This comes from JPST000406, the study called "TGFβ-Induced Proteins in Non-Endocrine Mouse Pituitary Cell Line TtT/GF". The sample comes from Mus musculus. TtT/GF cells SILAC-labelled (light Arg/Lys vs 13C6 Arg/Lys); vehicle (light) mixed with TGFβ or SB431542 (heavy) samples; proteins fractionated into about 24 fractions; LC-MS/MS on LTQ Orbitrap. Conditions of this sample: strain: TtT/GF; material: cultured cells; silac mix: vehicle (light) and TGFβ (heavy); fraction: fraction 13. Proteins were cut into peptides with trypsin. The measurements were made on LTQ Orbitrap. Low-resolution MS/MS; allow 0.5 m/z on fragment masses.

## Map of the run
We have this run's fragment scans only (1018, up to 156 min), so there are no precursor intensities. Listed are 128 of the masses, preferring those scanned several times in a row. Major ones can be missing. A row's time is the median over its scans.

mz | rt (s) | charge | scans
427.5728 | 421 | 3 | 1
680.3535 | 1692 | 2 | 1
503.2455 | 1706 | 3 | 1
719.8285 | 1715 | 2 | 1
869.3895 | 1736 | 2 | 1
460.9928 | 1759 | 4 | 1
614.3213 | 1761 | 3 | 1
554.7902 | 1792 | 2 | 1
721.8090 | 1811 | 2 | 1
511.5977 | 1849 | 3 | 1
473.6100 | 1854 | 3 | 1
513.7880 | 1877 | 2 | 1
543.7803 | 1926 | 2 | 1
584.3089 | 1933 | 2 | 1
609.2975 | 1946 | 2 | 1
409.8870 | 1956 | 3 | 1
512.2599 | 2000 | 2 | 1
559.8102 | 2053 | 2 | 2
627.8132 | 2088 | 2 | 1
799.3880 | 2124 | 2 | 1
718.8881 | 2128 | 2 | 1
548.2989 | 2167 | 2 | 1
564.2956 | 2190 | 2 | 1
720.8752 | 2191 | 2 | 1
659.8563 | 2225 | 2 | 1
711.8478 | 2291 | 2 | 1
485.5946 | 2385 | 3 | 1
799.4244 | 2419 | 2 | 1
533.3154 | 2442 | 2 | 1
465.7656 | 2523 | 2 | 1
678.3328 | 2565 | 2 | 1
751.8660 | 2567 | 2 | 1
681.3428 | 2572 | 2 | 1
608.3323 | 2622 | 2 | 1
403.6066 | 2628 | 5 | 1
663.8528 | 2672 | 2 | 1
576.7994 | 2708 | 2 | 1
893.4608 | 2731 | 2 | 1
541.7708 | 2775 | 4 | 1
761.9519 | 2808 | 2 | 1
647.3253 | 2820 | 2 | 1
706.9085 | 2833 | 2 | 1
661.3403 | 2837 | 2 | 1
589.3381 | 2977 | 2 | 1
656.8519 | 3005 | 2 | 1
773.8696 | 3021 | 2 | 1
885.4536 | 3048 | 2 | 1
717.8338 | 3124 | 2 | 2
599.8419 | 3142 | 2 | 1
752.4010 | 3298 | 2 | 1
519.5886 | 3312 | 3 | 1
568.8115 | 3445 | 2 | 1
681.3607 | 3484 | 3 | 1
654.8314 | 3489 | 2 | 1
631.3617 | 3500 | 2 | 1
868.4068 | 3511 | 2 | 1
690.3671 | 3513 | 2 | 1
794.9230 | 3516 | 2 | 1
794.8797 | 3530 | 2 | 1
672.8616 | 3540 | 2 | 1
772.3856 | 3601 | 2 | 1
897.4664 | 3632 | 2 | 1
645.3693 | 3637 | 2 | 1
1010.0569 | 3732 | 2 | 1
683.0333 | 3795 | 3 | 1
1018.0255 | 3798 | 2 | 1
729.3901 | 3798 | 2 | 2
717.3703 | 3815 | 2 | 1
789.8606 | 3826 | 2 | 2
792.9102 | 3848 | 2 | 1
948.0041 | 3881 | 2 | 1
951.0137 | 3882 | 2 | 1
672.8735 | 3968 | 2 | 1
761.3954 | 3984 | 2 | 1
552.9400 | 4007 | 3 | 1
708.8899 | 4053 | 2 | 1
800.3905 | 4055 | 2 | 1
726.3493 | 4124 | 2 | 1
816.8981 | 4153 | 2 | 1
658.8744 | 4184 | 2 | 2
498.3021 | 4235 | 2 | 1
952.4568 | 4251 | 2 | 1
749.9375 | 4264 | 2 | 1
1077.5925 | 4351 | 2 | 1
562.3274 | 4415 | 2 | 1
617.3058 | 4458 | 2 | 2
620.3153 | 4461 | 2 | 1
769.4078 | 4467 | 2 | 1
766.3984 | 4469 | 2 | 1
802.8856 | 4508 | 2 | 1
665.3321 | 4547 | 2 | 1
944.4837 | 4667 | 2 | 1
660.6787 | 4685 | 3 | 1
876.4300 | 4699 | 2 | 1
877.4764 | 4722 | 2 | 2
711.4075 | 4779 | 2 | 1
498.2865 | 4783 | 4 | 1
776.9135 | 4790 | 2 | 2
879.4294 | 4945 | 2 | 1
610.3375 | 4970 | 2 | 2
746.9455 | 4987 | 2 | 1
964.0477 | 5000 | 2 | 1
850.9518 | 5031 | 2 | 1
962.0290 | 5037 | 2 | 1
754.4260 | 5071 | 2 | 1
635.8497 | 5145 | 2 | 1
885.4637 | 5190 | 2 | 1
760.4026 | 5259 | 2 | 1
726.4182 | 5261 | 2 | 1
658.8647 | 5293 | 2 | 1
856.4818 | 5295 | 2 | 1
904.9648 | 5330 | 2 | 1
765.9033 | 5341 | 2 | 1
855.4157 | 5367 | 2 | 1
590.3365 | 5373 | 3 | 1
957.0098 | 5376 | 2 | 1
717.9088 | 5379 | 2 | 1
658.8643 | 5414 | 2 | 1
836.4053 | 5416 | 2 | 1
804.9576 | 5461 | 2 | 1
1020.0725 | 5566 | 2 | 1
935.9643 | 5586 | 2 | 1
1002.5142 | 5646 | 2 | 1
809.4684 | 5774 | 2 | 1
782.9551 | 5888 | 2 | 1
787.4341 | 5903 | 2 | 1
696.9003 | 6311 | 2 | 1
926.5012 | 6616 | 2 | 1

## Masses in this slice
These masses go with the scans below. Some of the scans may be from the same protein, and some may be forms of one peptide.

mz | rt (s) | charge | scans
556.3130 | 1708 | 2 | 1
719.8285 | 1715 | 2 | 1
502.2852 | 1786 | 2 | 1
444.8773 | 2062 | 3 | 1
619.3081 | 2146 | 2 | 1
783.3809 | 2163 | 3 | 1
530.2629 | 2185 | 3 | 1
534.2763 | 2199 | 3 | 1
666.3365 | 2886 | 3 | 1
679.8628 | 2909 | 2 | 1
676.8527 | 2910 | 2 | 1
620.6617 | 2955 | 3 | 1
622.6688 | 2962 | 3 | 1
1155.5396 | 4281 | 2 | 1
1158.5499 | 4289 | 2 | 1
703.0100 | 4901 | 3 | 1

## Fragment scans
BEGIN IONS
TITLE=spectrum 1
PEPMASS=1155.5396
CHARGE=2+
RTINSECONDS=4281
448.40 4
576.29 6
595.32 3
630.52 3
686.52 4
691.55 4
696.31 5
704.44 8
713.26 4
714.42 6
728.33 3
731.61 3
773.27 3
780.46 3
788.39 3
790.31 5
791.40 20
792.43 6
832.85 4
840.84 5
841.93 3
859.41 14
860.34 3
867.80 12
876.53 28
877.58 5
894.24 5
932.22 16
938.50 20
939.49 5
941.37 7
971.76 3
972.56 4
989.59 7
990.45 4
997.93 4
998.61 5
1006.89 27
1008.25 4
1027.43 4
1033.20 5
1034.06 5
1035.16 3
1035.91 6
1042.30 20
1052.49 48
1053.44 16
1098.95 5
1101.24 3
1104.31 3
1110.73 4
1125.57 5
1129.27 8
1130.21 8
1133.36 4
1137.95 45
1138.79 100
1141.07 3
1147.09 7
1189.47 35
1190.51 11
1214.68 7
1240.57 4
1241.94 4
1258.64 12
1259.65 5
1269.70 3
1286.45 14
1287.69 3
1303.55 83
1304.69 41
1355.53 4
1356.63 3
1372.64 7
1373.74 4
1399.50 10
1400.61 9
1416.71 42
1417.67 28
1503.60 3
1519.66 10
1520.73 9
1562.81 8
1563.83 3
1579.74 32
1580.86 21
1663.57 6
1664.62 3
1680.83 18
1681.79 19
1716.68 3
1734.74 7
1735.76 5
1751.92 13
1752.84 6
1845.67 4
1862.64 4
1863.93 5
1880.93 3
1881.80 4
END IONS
Ion assignments: 1303.55: y10+; 1052.49: y8+; 1416.71: y11+; 1304.69: y10+ isotope; 1189.47: y9+; 1579.74: y12+; 876.53: y14++ or b8-H2O+; 1417.67: y11+ isotope; 1006.89: y16++; 1580.86: y12+ isotope; 938.50: y7+; 1042.30: y17++; 791.40: y6+; 1681.79: y13+ isotope; 1680.83: y13+; 1053.44: y8+ isotope; 932.22: b16++ or y15-H2O++; 1751.92: y14+; 1258.64: b11+; 1190.51: y9+ isotope; 1519.66: b13+; 1520.73: b13+ isotope; 704.44: y5+; 1562.81: y12-NH3+; 1372.64: b12+; 989.59: b9-H2O+; 576.29: y4+; 714.42: b7-NH3+; 792.43: y6+ isotope; 1752.84: y14+ isotope; 1863.93: y15-NH3+; 939.49: y7+ isotope; 1259.65: b11+ isotope; 1240.57: b11-H2O+; 1881.80: y15+ isotope; 713.26: b7-H2O+; 448.40: y3+; 1373.74: b12+ isotope; 1355.53: b12-NH3+; 1563.83: y12-NH3+ isotope; 1880.93: y15+; 1356.63: b12-NH3+ isotope; 595.32: y9++
Ranking:
#1 NLAMEATYINHNFSQQC[+57.0215]LR (99%)

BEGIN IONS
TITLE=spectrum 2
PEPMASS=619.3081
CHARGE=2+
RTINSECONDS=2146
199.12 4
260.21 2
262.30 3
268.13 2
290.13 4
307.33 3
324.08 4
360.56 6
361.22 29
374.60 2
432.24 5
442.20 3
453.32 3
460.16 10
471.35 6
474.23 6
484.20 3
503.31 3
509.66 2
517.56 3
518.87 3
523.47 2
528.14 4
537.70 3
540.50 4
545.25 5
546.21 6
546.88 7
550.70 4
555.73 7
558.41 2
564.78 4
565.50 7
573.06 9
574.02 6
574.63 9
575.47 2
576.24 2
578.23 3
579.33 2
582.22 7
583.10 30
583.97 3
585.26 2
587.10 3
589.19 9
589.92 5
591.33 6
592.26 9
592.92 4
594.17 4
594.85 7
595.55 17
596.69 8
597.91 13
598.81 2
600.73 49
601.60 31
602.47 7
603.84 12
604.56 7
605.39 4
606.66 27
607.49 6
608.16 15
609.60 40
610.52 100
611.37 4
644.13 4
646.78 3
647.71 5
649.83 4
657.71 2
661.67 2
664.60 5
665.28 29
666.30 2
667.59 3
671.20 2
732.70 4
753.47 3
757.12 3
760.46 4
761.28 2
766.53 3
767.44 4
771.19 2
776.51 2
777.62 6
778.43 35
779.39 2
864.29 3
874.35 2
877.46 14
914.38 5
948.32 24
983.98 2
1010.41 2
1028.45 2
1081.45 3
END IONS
Ion assignments: 610.52: precursor-H2O++; 778.43: y7+; 361.22: b3+; 665.28: y6+; 948.32: y9+; 608.16: y5+; 877.46: y8+; 460.16: b4+; 573.06: b5+; 471.35: y4+; 914.38: b8+; 290.13: b2+; 767.44: b7+; 324.08: y3+; 442.20: b4-H2O+; 666.30: y6+ isotope; 1028.45: b9+; 1010.41: b9-H2O+; 779.39: y7+ isotope
Ranking:
#1 C[+57.0215]EAVIGHFNGK[+6.0201] (99%)

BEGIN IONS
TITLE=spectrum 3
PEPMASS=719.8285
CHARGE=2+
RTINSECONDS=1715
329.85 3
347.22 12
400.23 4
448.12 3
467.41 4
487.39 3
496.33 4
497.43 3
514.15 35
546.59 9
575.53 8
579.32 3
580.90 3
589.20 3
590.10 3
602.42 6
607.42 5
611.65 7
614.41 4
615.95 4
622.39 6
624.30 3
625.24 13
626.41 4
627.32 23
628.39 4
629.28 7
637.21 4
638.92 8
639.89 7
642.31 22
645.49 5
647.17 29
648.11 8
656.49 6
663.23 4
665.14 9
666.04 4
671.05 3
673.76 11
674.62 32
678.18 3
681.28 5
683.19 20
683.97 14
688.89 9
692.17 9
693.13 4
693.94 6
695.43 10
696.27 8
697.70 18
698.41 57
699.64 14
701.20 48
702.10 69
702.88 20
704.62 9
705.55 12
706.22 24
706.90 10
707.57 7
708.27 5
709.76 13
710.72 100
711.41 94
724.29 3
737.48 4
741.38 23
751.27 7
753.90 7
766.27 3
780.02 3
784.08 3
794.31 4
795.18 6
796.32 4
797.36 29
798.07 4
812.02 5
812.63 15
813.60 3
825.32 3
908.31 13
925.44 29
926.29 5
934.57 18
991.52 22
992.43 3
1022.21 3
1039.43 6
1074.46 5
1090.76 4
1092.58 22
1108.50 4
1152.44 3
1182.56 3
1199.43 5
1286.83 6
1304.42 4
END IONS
Ion assignments: 710.72: precursor-H2O++; 698.41: y6+; 514.15: y4+; 925.44: b9+; 797.36: y7+; 627.32: y5+; 741.38: b7+; 991.52: y9+; 1092.58: y10+; 642.31: b6+; 934.57: y8+; 347.22: b3+; 1039.43: b10+; 926.29: b9+ isotope; 1199.43: b11+; 794.31: b8-H2O+; 628.39: y5+ isotope; 400.23: y3+; 992.43: y9+ isotope; 1182.56: b11-NH3+; 624.30: b6-H2O+; 448.12: b4+
Ranking:
#1 C[+57.0215]GETGHVAINC[+57.0215]SK[+6.0201] (99%)

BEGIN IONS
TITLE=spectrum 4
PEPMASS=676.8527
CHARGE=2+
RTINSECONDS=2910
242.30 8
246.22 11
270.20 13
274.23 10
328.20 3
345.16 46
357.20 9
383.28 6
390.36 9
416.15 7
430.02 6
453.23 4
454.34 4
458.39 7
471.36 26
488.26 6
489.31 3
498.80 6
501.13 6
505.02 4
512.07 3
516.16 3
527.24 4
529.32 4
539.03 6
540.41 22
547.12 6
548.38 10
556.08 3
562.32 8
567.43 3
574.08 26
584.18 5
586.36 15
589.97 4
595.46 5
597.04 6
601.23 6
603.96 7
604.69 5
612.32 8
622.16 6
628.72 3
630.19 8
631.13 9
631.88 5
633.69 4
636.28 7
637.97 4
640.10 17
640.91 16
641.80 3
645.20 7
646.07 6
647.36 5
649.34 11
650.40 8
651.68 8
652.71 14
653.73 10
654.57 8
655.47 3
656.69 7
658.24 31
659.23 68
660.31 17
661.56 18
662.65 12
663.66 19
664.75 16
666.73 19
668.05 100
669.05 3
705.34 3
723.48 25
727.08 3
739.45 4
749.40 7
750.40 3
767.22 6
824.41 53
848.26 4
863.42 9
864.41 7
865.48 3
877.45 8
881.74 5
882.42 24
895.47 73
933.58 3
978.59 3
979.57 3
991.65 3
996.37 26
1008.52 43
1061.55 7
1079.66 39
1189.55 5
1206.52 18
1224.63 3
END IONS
Ion assignments: 668.05: precursor-H2O++; 895.47: y8+; 824.41: y7+; 345.16: b3+; 1008.52: y9+; 1079.66: y10+; 996.37: b9+; 471.36: y4+; 723.48: y6+; 882.42: b8+; 540.41: y10++; 1206.52: b11+; 586.36: y5+; 246.22: a2+; 274.23: b2+; 357.20: y3+; 877.45: y8-H2O+; 612.32: b6-H2O+; 1061.55: y10-H2O+; 749.40: b7-H2O+; 458.39: b4+; 1189.55: b11-NH3+; 529.32: b5+; 454.34: y4-NH3+; 750.40: b7-H2O+ isotope; 705.34: y6-H2O+
Ranking:
#1 C[+57.0215]LALATHDNPLK (99%)

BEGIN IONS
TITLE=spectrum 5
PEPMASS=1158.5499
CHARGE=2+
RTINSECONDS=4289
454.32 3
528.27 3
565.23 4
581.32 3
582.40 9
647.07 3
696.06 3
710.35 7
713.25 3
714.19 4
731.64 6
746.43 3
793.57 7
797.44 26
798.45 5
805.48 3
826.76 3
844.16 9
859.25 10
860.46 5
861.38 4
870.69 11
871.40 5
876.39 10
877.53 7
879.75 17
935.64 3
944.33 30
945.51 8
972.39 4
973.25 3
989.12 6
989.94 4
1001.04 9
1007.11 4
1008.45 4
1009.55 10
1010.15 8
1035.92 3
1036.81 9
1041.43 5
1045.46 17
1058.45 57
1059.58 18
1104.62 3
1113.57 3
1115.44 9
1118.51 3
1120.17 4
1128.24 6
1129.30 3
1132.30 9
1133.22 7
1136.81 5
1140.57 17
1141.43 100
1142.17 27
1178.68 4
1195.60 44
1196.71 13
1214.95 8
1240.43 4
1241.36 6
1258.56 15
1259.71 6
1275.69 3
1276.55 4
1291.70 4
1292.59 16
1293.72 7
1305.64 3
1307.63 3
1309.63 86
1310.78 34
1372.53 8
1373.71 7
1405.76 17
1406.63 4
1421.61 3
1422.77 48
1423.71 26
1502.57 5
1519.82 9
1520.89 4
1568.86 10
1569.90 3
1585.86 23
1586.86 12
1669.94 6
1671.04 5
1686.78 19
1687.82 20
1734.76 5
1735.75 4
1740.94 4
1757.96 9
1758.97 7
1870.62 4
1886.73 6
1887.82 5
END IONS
Compared with scan 1, this peptide measures about 6.02 Da heavier. The peaks in common include that scan's b11+, b12+ and b13+. Shifted by that mass: scan 1's y3+ to 454.32, y4+ to 582.40, y5+ to 710.35, y6+ to 797.44, y8+ to 1058.45.
Ion assignments: 1309.63: y10+; 1058.45: y8+; 1422.77: y11+; 1195.60: y9+; 1310.78: y10+ isotope; 944.33: y7+ or y15++; 797.44: y6+; 1423.71: y11+ isotope; 1585.86: y12+; 1687.82: y13+ isotope; 1686.78: y13+; 1059.58: y8+ isotope; 1045.46: y17++; 879.75: y14++; 1405.76: y11-NH3+; 1292.59: y10-NH3+; 1258.56: b11+; 1196.71: y9+ isotope; 1586.86: y12+ isotope; 1009.55: y16++; 876.39: b8-H2O+; 582.40: y4+; 1519.82: b13+; 844.16: y13++; 1757.96: y14+; 1372.53: b12+; 1373.71: b12+ isotope; 1293.72: y10-NH3+ isotope; 1758.97: y14+ isotope; 710.35: y5+; 793.57: y12++; 1259.71: b11+ isotope; 1734.76: b15+; 798.45: y6+ isotope; 1041.43: y8-NH3+; 1520.89: b13+ isotope; 1406.63: y11-NH3+ isotope; 1291.70: y10-H2O+; 565.23: y4-NH3+; 1735.75: b15+ isotope; 713.25: b7-H2O+; 454.32: y3+
Ranking:
#1 NLAMEATYINHNFSQQC[+57.0215]LR[+6.0201] (99%)

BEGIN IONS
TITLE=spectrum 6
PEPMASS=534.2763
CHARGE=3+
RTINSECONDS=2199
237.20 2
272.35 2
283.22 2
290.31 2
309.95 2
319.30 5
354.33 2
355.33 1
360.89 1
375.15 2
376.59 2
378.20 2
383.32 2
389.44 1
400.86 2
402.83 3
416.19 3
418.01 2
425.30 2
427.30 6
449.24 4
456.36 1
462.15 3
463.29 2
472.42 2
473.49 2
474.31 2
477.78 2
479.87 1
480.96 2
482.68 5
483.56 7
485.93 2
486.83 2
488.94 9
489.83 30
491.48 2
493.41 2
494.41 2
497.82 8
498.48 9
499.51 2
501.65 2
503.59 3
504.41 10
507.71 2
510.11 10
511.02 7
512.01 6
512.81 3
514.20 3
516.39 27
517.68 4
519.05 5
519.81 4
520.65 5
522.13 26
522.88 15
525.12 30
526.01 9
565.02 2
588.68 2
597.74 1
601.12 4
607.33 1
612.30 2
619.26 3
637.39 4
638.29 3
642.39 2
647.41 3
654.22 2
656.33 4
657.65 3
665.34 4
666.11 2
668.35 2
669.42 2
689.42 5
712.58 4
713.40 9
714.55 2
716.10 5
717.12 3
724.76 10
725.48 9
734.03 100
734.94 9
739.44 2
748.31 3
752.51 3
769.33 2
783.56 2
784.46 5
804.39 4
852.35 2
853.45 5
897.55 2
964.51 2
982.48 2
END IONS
Ion assignments: 734.03: y12++; 489.83: y12+++; 724.76: b12++ or y12-H2O++; 427.30: y7++; 853.45: y7+; 637.39: y5+; 665.34: y11++; 752.51: y6+; 748.31: b6+
Ranking:
#1 K[+6.0201]HEAFETDFTVHK[+6.0201] (99%)

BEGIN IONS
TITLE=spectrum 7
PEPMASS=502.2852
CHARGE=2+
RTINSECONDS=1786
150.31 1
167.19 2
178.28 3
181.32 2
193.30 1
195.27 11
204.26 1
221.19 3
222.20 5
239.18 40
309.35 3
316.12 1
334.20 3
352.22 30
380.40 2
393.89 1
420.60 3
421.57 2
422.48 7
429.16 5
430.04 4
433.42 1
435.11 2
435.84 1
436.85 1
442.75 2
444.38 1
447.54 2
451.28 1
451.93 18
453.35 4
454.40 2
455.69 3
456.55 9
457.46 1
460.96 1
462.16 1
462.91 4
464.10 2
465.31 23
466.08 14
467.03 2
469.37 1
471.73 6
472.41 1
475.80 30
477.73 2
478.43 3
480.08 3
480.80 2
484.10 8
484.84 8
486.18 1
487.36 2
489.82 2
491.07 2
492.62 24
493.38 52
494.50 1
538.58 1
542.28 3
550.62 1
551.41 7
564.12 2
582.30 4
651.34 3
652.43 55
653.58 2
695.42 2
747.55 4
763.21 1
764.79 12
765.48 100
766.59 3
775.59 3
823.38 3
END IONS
Ion assignments: 765.48: y6+; 652.43: y5+; 493.38: precursor-H2O++; 239.18: b2+; 352.22: b3+; 451.93: y7++; 551.41: y4+; 422.48: y3+; 453.35: b4+; 747.55: y6-H2O+; 582.30: b5+; 221.19: b2-H2O+; 823.38: b7+; 766.59: y6+ isotope; 334.20: b3-H2O+; 309.35: y2+; 695.42: b6+; 454.40: b4+ isotope; 653.58: y5+ isotope
Ranking:
#1 THLTELQR[+6.0201] (99%)

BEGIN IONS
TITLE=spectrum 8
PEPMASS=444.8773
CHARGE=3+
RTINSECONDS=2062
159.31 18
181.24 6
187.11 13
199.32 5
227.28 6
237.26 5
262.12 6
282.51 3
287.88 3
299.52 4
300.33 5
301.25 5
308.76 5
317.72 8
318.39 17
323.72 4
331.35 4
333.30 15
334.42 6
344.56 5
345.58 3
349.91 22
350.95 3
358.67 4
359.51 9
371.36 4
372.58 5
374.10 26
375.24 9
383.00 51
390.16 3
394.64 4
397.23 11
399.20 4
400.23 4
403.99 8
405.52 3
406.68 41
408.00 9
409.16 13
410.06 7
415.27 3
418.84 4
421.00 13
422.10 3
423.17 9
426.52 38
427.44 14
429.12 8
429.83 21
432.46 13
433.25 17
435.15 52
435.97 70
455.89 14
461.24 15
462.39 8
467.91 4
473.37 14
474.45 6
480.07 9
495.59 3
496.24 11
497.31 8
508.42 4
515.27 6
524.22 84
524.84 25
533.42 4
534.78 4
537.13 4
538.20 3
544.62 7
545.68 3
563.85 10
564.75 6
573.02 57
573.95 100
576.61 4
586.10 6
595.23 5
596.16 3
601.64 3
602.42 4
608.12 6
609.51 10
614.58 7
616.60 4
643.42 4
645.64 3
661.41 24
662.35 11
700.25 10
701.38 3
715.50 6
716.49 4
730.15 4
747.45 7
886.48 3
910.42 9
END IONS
Ion assignments: none
Ranking: no confident match

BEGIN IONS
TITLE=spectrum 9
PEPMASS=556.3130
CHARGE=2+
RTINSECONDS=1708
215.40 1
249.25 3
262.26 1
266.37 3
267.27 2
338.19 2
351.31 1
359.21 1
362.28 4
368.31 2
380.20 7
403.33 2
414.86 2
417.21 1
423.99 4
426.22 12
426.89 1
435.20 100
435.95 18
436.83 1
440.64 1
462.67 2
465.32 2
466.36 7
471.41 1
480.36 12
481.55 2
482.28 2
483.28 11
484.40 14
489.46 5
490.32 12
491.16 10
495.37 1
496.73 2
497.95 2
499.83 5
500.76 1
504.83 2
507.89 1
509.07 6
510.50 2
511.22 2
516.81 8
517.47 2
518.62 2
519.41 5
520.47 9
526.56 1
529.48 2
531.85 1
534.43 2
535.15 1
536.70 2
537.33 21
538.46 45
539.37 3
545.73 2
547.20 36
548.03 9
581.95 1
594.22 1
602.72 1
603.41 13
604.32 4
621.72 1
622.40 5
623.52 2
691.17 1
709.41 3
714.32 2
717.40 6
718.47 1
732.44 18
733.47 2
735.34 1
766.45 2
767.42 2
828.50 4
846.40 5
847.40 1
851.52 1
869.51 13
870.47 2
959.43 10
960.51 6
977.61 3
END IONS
Ion assignments: 435.20: y7++; 547.20: precursor-H2O++; 732.44: y6+; 603.41: y5+; 869.51: y7+; 480.36: b8++; 490.32: y4+; 426.22: y7-H2O++; 959.43: b8+; 380.20: b3+; 960.51: b8+ isotope; 499.83: y8++; 622.40: b5+; 846.40: b7+; 828.50: b7-H2O+; 362.28: b3-H2O+; 266.37: y2+; 709.41: b6+; 249.25: y2-NH3+; 403.33: y3+; 623.52: b5+ isotope; 870.47: y7+ isotope; 733.47: y6+ isotope; 847.40: b7+ isotope
Ranking:
#1 LEHEISHLK[+6.0201] (99%)

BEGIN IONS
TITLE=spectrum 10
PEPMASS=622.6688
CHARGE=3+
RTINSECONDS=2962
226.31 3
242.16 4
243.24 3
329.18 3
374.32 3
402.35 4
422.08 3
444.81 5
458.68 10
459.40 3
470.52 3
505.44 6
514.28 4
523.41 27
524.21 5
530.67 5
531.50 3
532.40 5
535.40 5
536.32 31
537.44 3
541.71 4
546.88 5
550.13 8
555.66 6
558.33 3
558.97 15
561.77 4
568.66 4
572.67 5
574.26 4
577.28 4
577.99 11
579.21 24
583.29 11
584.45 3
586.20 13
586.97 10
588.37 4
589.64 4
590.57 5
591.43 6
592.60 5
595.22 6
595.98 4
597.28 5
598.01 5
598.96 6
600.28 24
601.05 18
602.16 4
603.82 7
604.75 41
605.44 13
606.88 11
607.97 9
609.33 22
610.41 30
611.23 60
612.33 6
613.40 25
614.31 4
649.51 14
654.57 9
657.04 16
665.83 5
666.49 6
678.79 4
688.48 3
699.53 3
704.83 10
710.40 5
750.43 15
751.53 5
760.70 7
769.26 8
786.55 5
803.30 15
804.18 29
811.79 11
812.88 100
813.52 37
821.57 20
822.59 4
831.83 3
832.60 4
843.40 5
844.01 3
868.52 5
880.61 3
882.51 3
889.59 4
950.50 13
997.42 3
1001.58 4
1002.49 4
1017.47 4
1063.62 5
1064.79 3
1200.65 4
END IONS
Ion assignments: 812.88: y14++; 536.32: y4+; 523.41: b9++ or y9-H2O++; 600.28: b11-H2O++; 609.33: b11++; 821.57: y7+; 657.04: b12-H2O++; 750.43: y6+; 558.97: b10++; 803.30: b7+; 649.51: y5+; 950.50: y8+; 704.83: y12++; 458.68: b8++; 595.22: b5+; 532.40: y9++; 843.40: b15++; 751.53: y6+ isotope; 1063.62: y9+; 665.83: b12++; 577.28: b5-H2O+; 822.59: y7+ isotope; 242.16: b2+; 1200.65: y10+; 537.44: y4+ isotope; 329.18: b3+; 1064.79: y9+ isotope
Ranking:
#1 LQSEHAHLEATINQLR[+6.0201] (99%)

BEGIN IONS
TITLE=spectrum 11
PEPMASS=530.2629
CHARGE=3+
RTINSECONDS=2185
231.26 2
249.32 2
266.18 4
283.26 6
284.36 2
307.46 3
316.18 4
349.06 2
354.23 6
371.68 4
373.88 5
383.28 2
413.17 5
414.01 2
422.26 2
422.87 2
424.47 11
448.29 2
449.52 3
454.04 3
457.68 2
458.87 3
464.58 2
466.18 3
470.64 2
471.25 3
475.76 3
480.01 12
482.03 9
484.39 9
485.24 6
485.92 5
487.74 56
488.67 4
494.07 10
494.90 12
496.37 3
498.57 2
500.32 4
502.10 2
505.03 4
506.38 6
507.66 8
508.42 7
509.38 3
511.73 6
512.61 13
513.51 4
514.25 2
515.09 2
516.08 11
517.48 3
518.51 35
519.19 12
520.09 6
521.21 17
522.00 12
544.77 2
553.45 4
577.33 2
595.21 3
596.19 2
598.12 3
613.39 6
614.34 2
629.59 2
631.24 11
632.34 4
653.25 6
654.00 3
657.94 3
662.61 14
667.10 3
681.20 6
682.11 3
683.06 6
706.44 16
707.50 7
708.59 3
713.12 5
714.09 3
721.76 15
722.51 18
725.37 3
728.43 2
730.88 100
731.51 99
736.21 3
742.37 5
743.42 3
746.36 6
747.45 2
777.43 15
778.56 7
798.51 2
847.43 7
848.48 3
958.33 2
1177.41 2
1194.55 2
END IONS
Ion assignments: 730.88: y12++; 487.74: y12+++; 721.76: b12++ or y12-H2O++; 662.61: y11++; 480.01: b8++ or y8-H2O++; 631.24: y5+; 424.47: y7++; 484.39: y4+; 847.43: y7+; 746.36: y6+; 742.37: b6+; 632.34: y5+ isotope; 848.48: y7+ isotope; 743.42: b6+ isotope; 958.33: b8+; 747.45: y6+ isotope; 1194.55: y10+; 383.28: y3+
Ranking:
#1 KHEAFETDFTVHK (99%)

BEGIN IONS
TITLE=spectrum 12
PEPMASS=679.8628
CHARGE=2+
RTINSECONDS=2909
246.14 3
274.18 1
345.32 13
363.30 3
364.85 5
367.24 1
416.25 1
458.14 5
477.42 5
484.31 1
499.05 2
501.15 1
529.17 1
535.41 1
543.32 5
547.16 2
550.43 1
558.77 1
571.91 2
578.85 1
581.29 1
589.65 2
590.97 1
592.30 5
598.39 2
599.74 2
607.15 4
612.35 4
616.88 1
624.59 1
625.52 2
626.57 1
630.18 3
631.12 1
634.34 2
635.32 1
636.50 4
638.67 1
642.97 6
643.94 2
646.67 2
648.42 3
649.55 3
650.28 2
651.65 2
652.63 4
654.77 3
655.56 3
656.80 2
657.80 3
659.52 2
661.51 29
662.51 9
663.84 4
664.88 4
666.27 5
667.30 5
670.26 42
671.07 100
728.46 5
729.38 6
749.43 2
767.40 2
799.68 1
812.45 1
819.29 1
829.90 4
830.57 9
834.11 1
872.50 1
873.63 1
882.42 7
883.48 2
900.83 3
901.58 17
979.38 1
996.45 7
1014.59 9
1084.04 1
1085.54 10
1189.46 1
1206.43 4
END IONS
Compared with scan 4, this peptide measures about 6.02 Da heavier. Shared peaks include that scan's b4+, b8+, b9+ and b11+. Shifted by that mass: scan 4's y3+ to 363.30, y4+ to 477.42, y5+ to 592.30, y6+ to 729.38, y7+ to 830.57.
Ion assignments: 671.07: precursor-H2O++; 901.58: y8+; 345.32: b3+ or y3-H2O+; 1085.54: y10+; 830.57: y7+; 1014.59: y9+; 996.45: b9+; 882.42: b8+; 729.38: y6+; 477.42: y4+; 592.30: y5+; 543.32: y10++; 458.14: b4+; 1206.43: b11+; 612.35: b6-H2O+; 363.30: y3+; 246.14: a2+; 630.18: b6+; 767.40: b7+; 631.12: b6+ isotope
Ranking:
#1 C[+57.0215]LALATHDNPLK[+6.0201] (99%)

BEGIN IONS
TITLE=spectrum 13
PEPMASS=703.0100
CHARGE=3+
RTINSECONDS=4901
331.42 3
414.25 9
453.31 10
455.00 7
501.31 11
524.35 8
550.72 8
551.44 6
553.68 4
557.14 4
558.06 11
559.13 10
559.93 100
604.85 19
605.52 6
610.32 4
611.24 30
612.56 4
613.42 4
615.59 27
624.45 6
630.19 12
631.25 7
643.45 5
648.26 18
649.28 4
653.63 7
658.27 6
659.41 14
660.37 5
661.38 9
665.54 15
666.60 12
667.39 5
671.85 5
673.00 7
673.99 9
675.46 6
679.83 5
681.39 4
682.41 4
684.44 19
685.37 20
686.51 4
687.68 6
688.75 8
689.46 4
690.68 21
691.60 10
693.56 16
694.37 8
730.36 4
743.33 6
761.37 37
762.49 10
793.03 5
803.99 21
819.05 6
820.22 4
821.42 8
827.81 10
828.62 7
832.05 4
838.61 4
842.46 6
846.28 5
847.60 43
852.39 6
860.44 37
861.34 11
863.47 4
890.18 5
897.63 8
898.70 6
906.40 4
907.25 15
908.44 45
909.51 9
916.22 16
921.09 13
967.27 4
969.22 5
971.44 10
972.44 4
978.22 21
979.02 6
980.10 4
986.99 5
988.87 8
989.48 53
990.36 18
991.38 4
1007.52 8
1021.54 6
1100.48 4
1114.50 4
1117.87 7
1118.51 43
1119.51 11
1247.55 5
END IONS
Ion assignments: none
Ranking: unknown

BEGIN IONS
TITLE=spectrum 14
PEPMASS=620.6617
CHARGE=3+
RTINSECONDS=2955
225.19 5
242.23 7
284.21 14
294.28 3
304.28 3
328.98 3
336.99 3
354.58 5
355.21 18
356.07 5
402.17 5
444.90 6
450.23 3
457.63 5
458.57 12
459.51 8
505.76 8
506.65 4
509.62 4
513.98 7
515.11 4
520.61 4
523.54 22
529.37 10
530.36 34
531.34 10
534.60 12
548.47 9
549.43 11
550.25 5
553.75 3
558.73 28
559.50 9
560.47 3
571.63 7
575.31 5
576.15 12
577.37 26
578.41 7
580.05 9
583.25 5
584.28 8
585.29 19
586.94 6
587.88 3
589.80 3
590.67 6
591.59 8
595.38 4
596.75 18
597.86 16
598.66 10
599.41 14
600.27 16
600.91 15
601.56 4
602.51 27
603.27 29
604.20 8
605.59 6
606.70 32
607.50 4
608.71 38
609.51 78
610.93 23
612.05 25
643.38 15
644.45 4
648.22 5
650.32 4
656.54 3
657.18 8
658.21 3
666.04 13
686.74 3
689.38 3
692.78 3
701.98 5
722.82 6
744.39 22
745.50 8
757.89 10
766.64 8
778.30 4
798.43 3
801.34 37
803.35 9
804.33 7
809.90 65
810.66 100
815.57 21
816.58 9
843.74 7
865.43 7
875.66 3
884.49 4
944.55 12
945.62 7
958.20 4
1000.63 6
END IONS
Against scan 10, this peptide measures about 6.02 Da lighter. Recurring here: scan 10's b2+, b5+, b7+, b10++, b11++ and b12++. Moved by the same mass: scan 10's y4+ to 530.36, y5+ to 643.38, y6+ to 744.39, y7+ to 815.57, y8+ to 944.55.
Ion assignments: 609.51: b11++; 809.90: y14++; 530.36: y4+; 558.73: b10++; 523.54: b9++; 744.39: y6+; 815.57: y7+; 600.27: b11-H2O++; 643.38: y5+; 666.04: b12++; 944.55: y8+; 529.37: y9++; 531.34: y4+ isotope; 803.35: b7+; 816.58: y7+ isotope; 745.50: y6+ isotope; 766.64: y13++; 242.23: b2+; 945.62: y8+ isotope; 701.98: y12++; 644.45: y5+ isotope; 595.38: b5+
Ranking:
#1 LQSEHAHLEATINQLR (99%)

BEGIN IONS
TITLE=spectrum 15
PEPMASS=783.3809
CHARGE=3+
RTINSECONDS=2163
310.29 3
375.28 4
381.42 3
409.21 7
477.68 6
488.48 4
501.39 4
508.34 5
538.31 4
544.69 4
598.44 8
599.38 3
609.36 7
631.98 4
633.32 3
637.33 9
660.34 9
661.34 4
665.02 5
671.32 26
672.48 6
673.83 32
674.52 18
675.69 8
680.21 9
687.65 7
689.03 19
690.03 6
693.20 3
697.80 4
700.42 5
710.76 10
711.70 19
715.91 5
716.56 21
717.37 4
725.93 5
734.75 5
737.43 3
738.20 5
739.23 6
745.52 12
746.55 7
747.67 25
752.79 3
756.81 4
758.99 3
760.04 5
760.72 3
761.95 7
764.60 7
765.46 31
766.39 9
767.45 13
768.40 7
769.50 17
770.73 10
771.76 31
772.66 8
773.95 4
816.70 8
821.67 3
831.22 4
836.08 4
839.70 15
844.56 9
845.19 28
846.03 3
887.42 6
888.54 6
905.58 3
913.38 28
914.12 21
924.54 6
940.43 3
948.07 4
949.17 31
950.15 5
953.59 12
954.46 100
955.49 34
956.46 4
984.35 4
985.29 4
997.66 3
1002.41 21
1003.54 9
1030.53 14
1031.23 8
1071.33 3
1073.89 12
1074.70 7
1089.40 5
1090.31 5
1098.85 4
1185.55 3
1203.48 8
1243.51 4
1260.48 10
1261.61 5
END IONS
Ion assignments: 954.46: y9+; 955.49: y9+ isotope; 673.83: y13++; 949.17: y19++; 845.19: y17++; 913.38: y18++; 671.32: y6+; 1002.41: b10+; 716.56: y21+++; 689.03: b14-H2O++; 839.70: b17++; 1030.53: y20++; 745.52: y22+++; 1073.89: y21++; 1260.48: b13+; 660.34: b6+; 1003.54: b10+ isotope; 1203.48: b12+; 887.42: b9+; 672.48: y6+ isotope; 1089.40: b11+; 1261.61: b13+ isotope; 1090.31: b11+ isotope; 501.39: y4+; 661.34: b6+ isotope; 984.35: b10-H2O+
Ranking:
#1 NSSYAHGGLDSNGK[+6.0201]PADAVYGQK[+6.0201] (99%)

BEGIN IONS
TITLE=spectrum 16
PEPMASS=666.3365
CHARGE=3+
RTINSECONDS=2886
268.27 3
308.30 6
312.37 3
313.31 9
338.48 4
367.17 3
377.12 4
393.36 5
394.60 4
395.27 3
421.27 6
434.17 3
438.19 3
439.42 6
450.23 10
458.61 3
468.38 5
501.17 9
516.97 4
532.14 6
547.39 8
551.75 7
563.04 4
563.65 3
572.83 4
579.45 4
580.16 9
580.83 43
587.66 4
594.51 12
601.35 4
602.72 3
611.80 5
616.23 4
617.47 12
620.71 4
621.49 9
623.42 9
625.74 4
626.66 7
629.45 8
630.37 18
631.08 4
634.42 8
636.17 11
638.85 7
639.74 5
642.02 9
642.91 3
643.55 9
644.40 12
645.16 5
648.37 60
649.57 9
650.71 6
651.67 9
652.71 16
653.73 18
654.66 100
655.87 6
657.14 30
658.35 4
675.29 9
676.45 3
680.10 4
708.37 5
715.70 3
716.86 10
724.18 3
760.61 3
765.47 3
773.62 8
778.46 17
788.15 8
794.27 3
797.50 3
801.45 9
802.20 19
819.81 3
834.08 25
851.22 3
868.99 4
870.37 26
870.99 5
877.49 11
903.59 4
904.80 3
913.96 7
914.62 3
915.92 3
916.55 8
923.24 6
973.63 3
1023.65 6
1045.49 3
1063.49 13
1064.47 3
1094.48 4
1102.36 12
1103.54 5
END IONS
Ion assignments: 580.83: y15+++; 870.37: y15++; 834.08: b15-H2O++; 802.20: y14++; 653.73: b12++; 778.46: y6+; 1063.49: y9+; 877.49: y7+; 716.86: y12++; 450.23: y3+; 623.42: y16+++; 313.31: y2+; 675.29: b6-H2O+; 367.17: a3+; 395.27: b3+; 1064.47: y9+ isotope; 434.17: b4-H2O+; 676.45: b6-H2O+ isotope
Ranking:
#1 EQHGLQLQGEVSQLHC[+57.0215]K[+6.0201] (99%)

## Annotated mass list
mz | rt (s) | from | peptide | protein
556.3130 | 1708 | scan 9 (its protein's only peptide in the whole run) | LEHEISHLK[+6.0201] | Tpr (rests on one peptide)
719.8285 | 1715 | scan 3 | C[+57.0215]GETGHVAINC[+57.0215]SK[+6.0201] | Cnbp
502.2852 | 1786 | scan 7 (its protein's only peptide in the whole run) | THLTELQR[+6.0201] | Ogdh (rests on one peptide)
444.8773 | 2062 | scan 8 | unknown | -
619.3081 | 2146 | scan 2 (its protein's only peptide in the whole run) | C[+57.0215]EAVIGHFNGK[+6.0201] | Rbms1 (rests on one peptide)
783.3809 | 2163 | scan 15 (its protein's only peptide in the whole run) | NSSYAHGGLDSNGK[+6.0201]PADAVYGQK[+6.0201] | G3bp1 (rests on one peptide)
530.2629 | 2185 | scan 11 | KHEAFETDFTVHK | Sptan1
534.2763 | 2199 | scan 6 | K[+6.0201]HEAFETDFTVHK[+6.0201] | Sptan1
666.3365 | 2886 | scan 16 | EQHGLQLQGEVSQLHC[+57.0215]K[+6.0201] | Eea1
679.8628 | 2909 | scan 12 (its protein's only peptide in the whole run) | C[+57.0215]LALATHDNPLK[+6.0201] | Atp2a2 (rests on one peptide)
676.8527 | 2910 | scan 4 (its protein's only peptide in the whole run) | C[+57.0215]LALATHDNPLK | Atp2a2 (rests on one peptide)
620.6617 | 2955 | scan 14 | LQSEHAHLEATINQLR | Eea1
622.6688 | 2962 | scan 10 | LQSEHAHLEATINQLR[+6.0201] | Eea1
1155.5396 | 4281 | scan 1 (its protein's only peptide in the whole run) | NLAMEATYINHNFSQQC[+57.0215]LR | Eif3d (rests on one peptide)
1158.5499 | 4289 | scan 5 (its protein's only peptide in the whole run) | NLAMEATYINHNFSQQC[+57.0215]LR[+6.0201] | Eif3d (rests on one peptide)
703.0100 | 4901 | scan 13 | unknown | -

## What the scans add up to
- Scans 10, 14 and 16: 2 peptides of Early endosome antigen 1 (Eea1, Q8BL66). These scans cover residues 258-273 and 406-422 of its 1411 residues.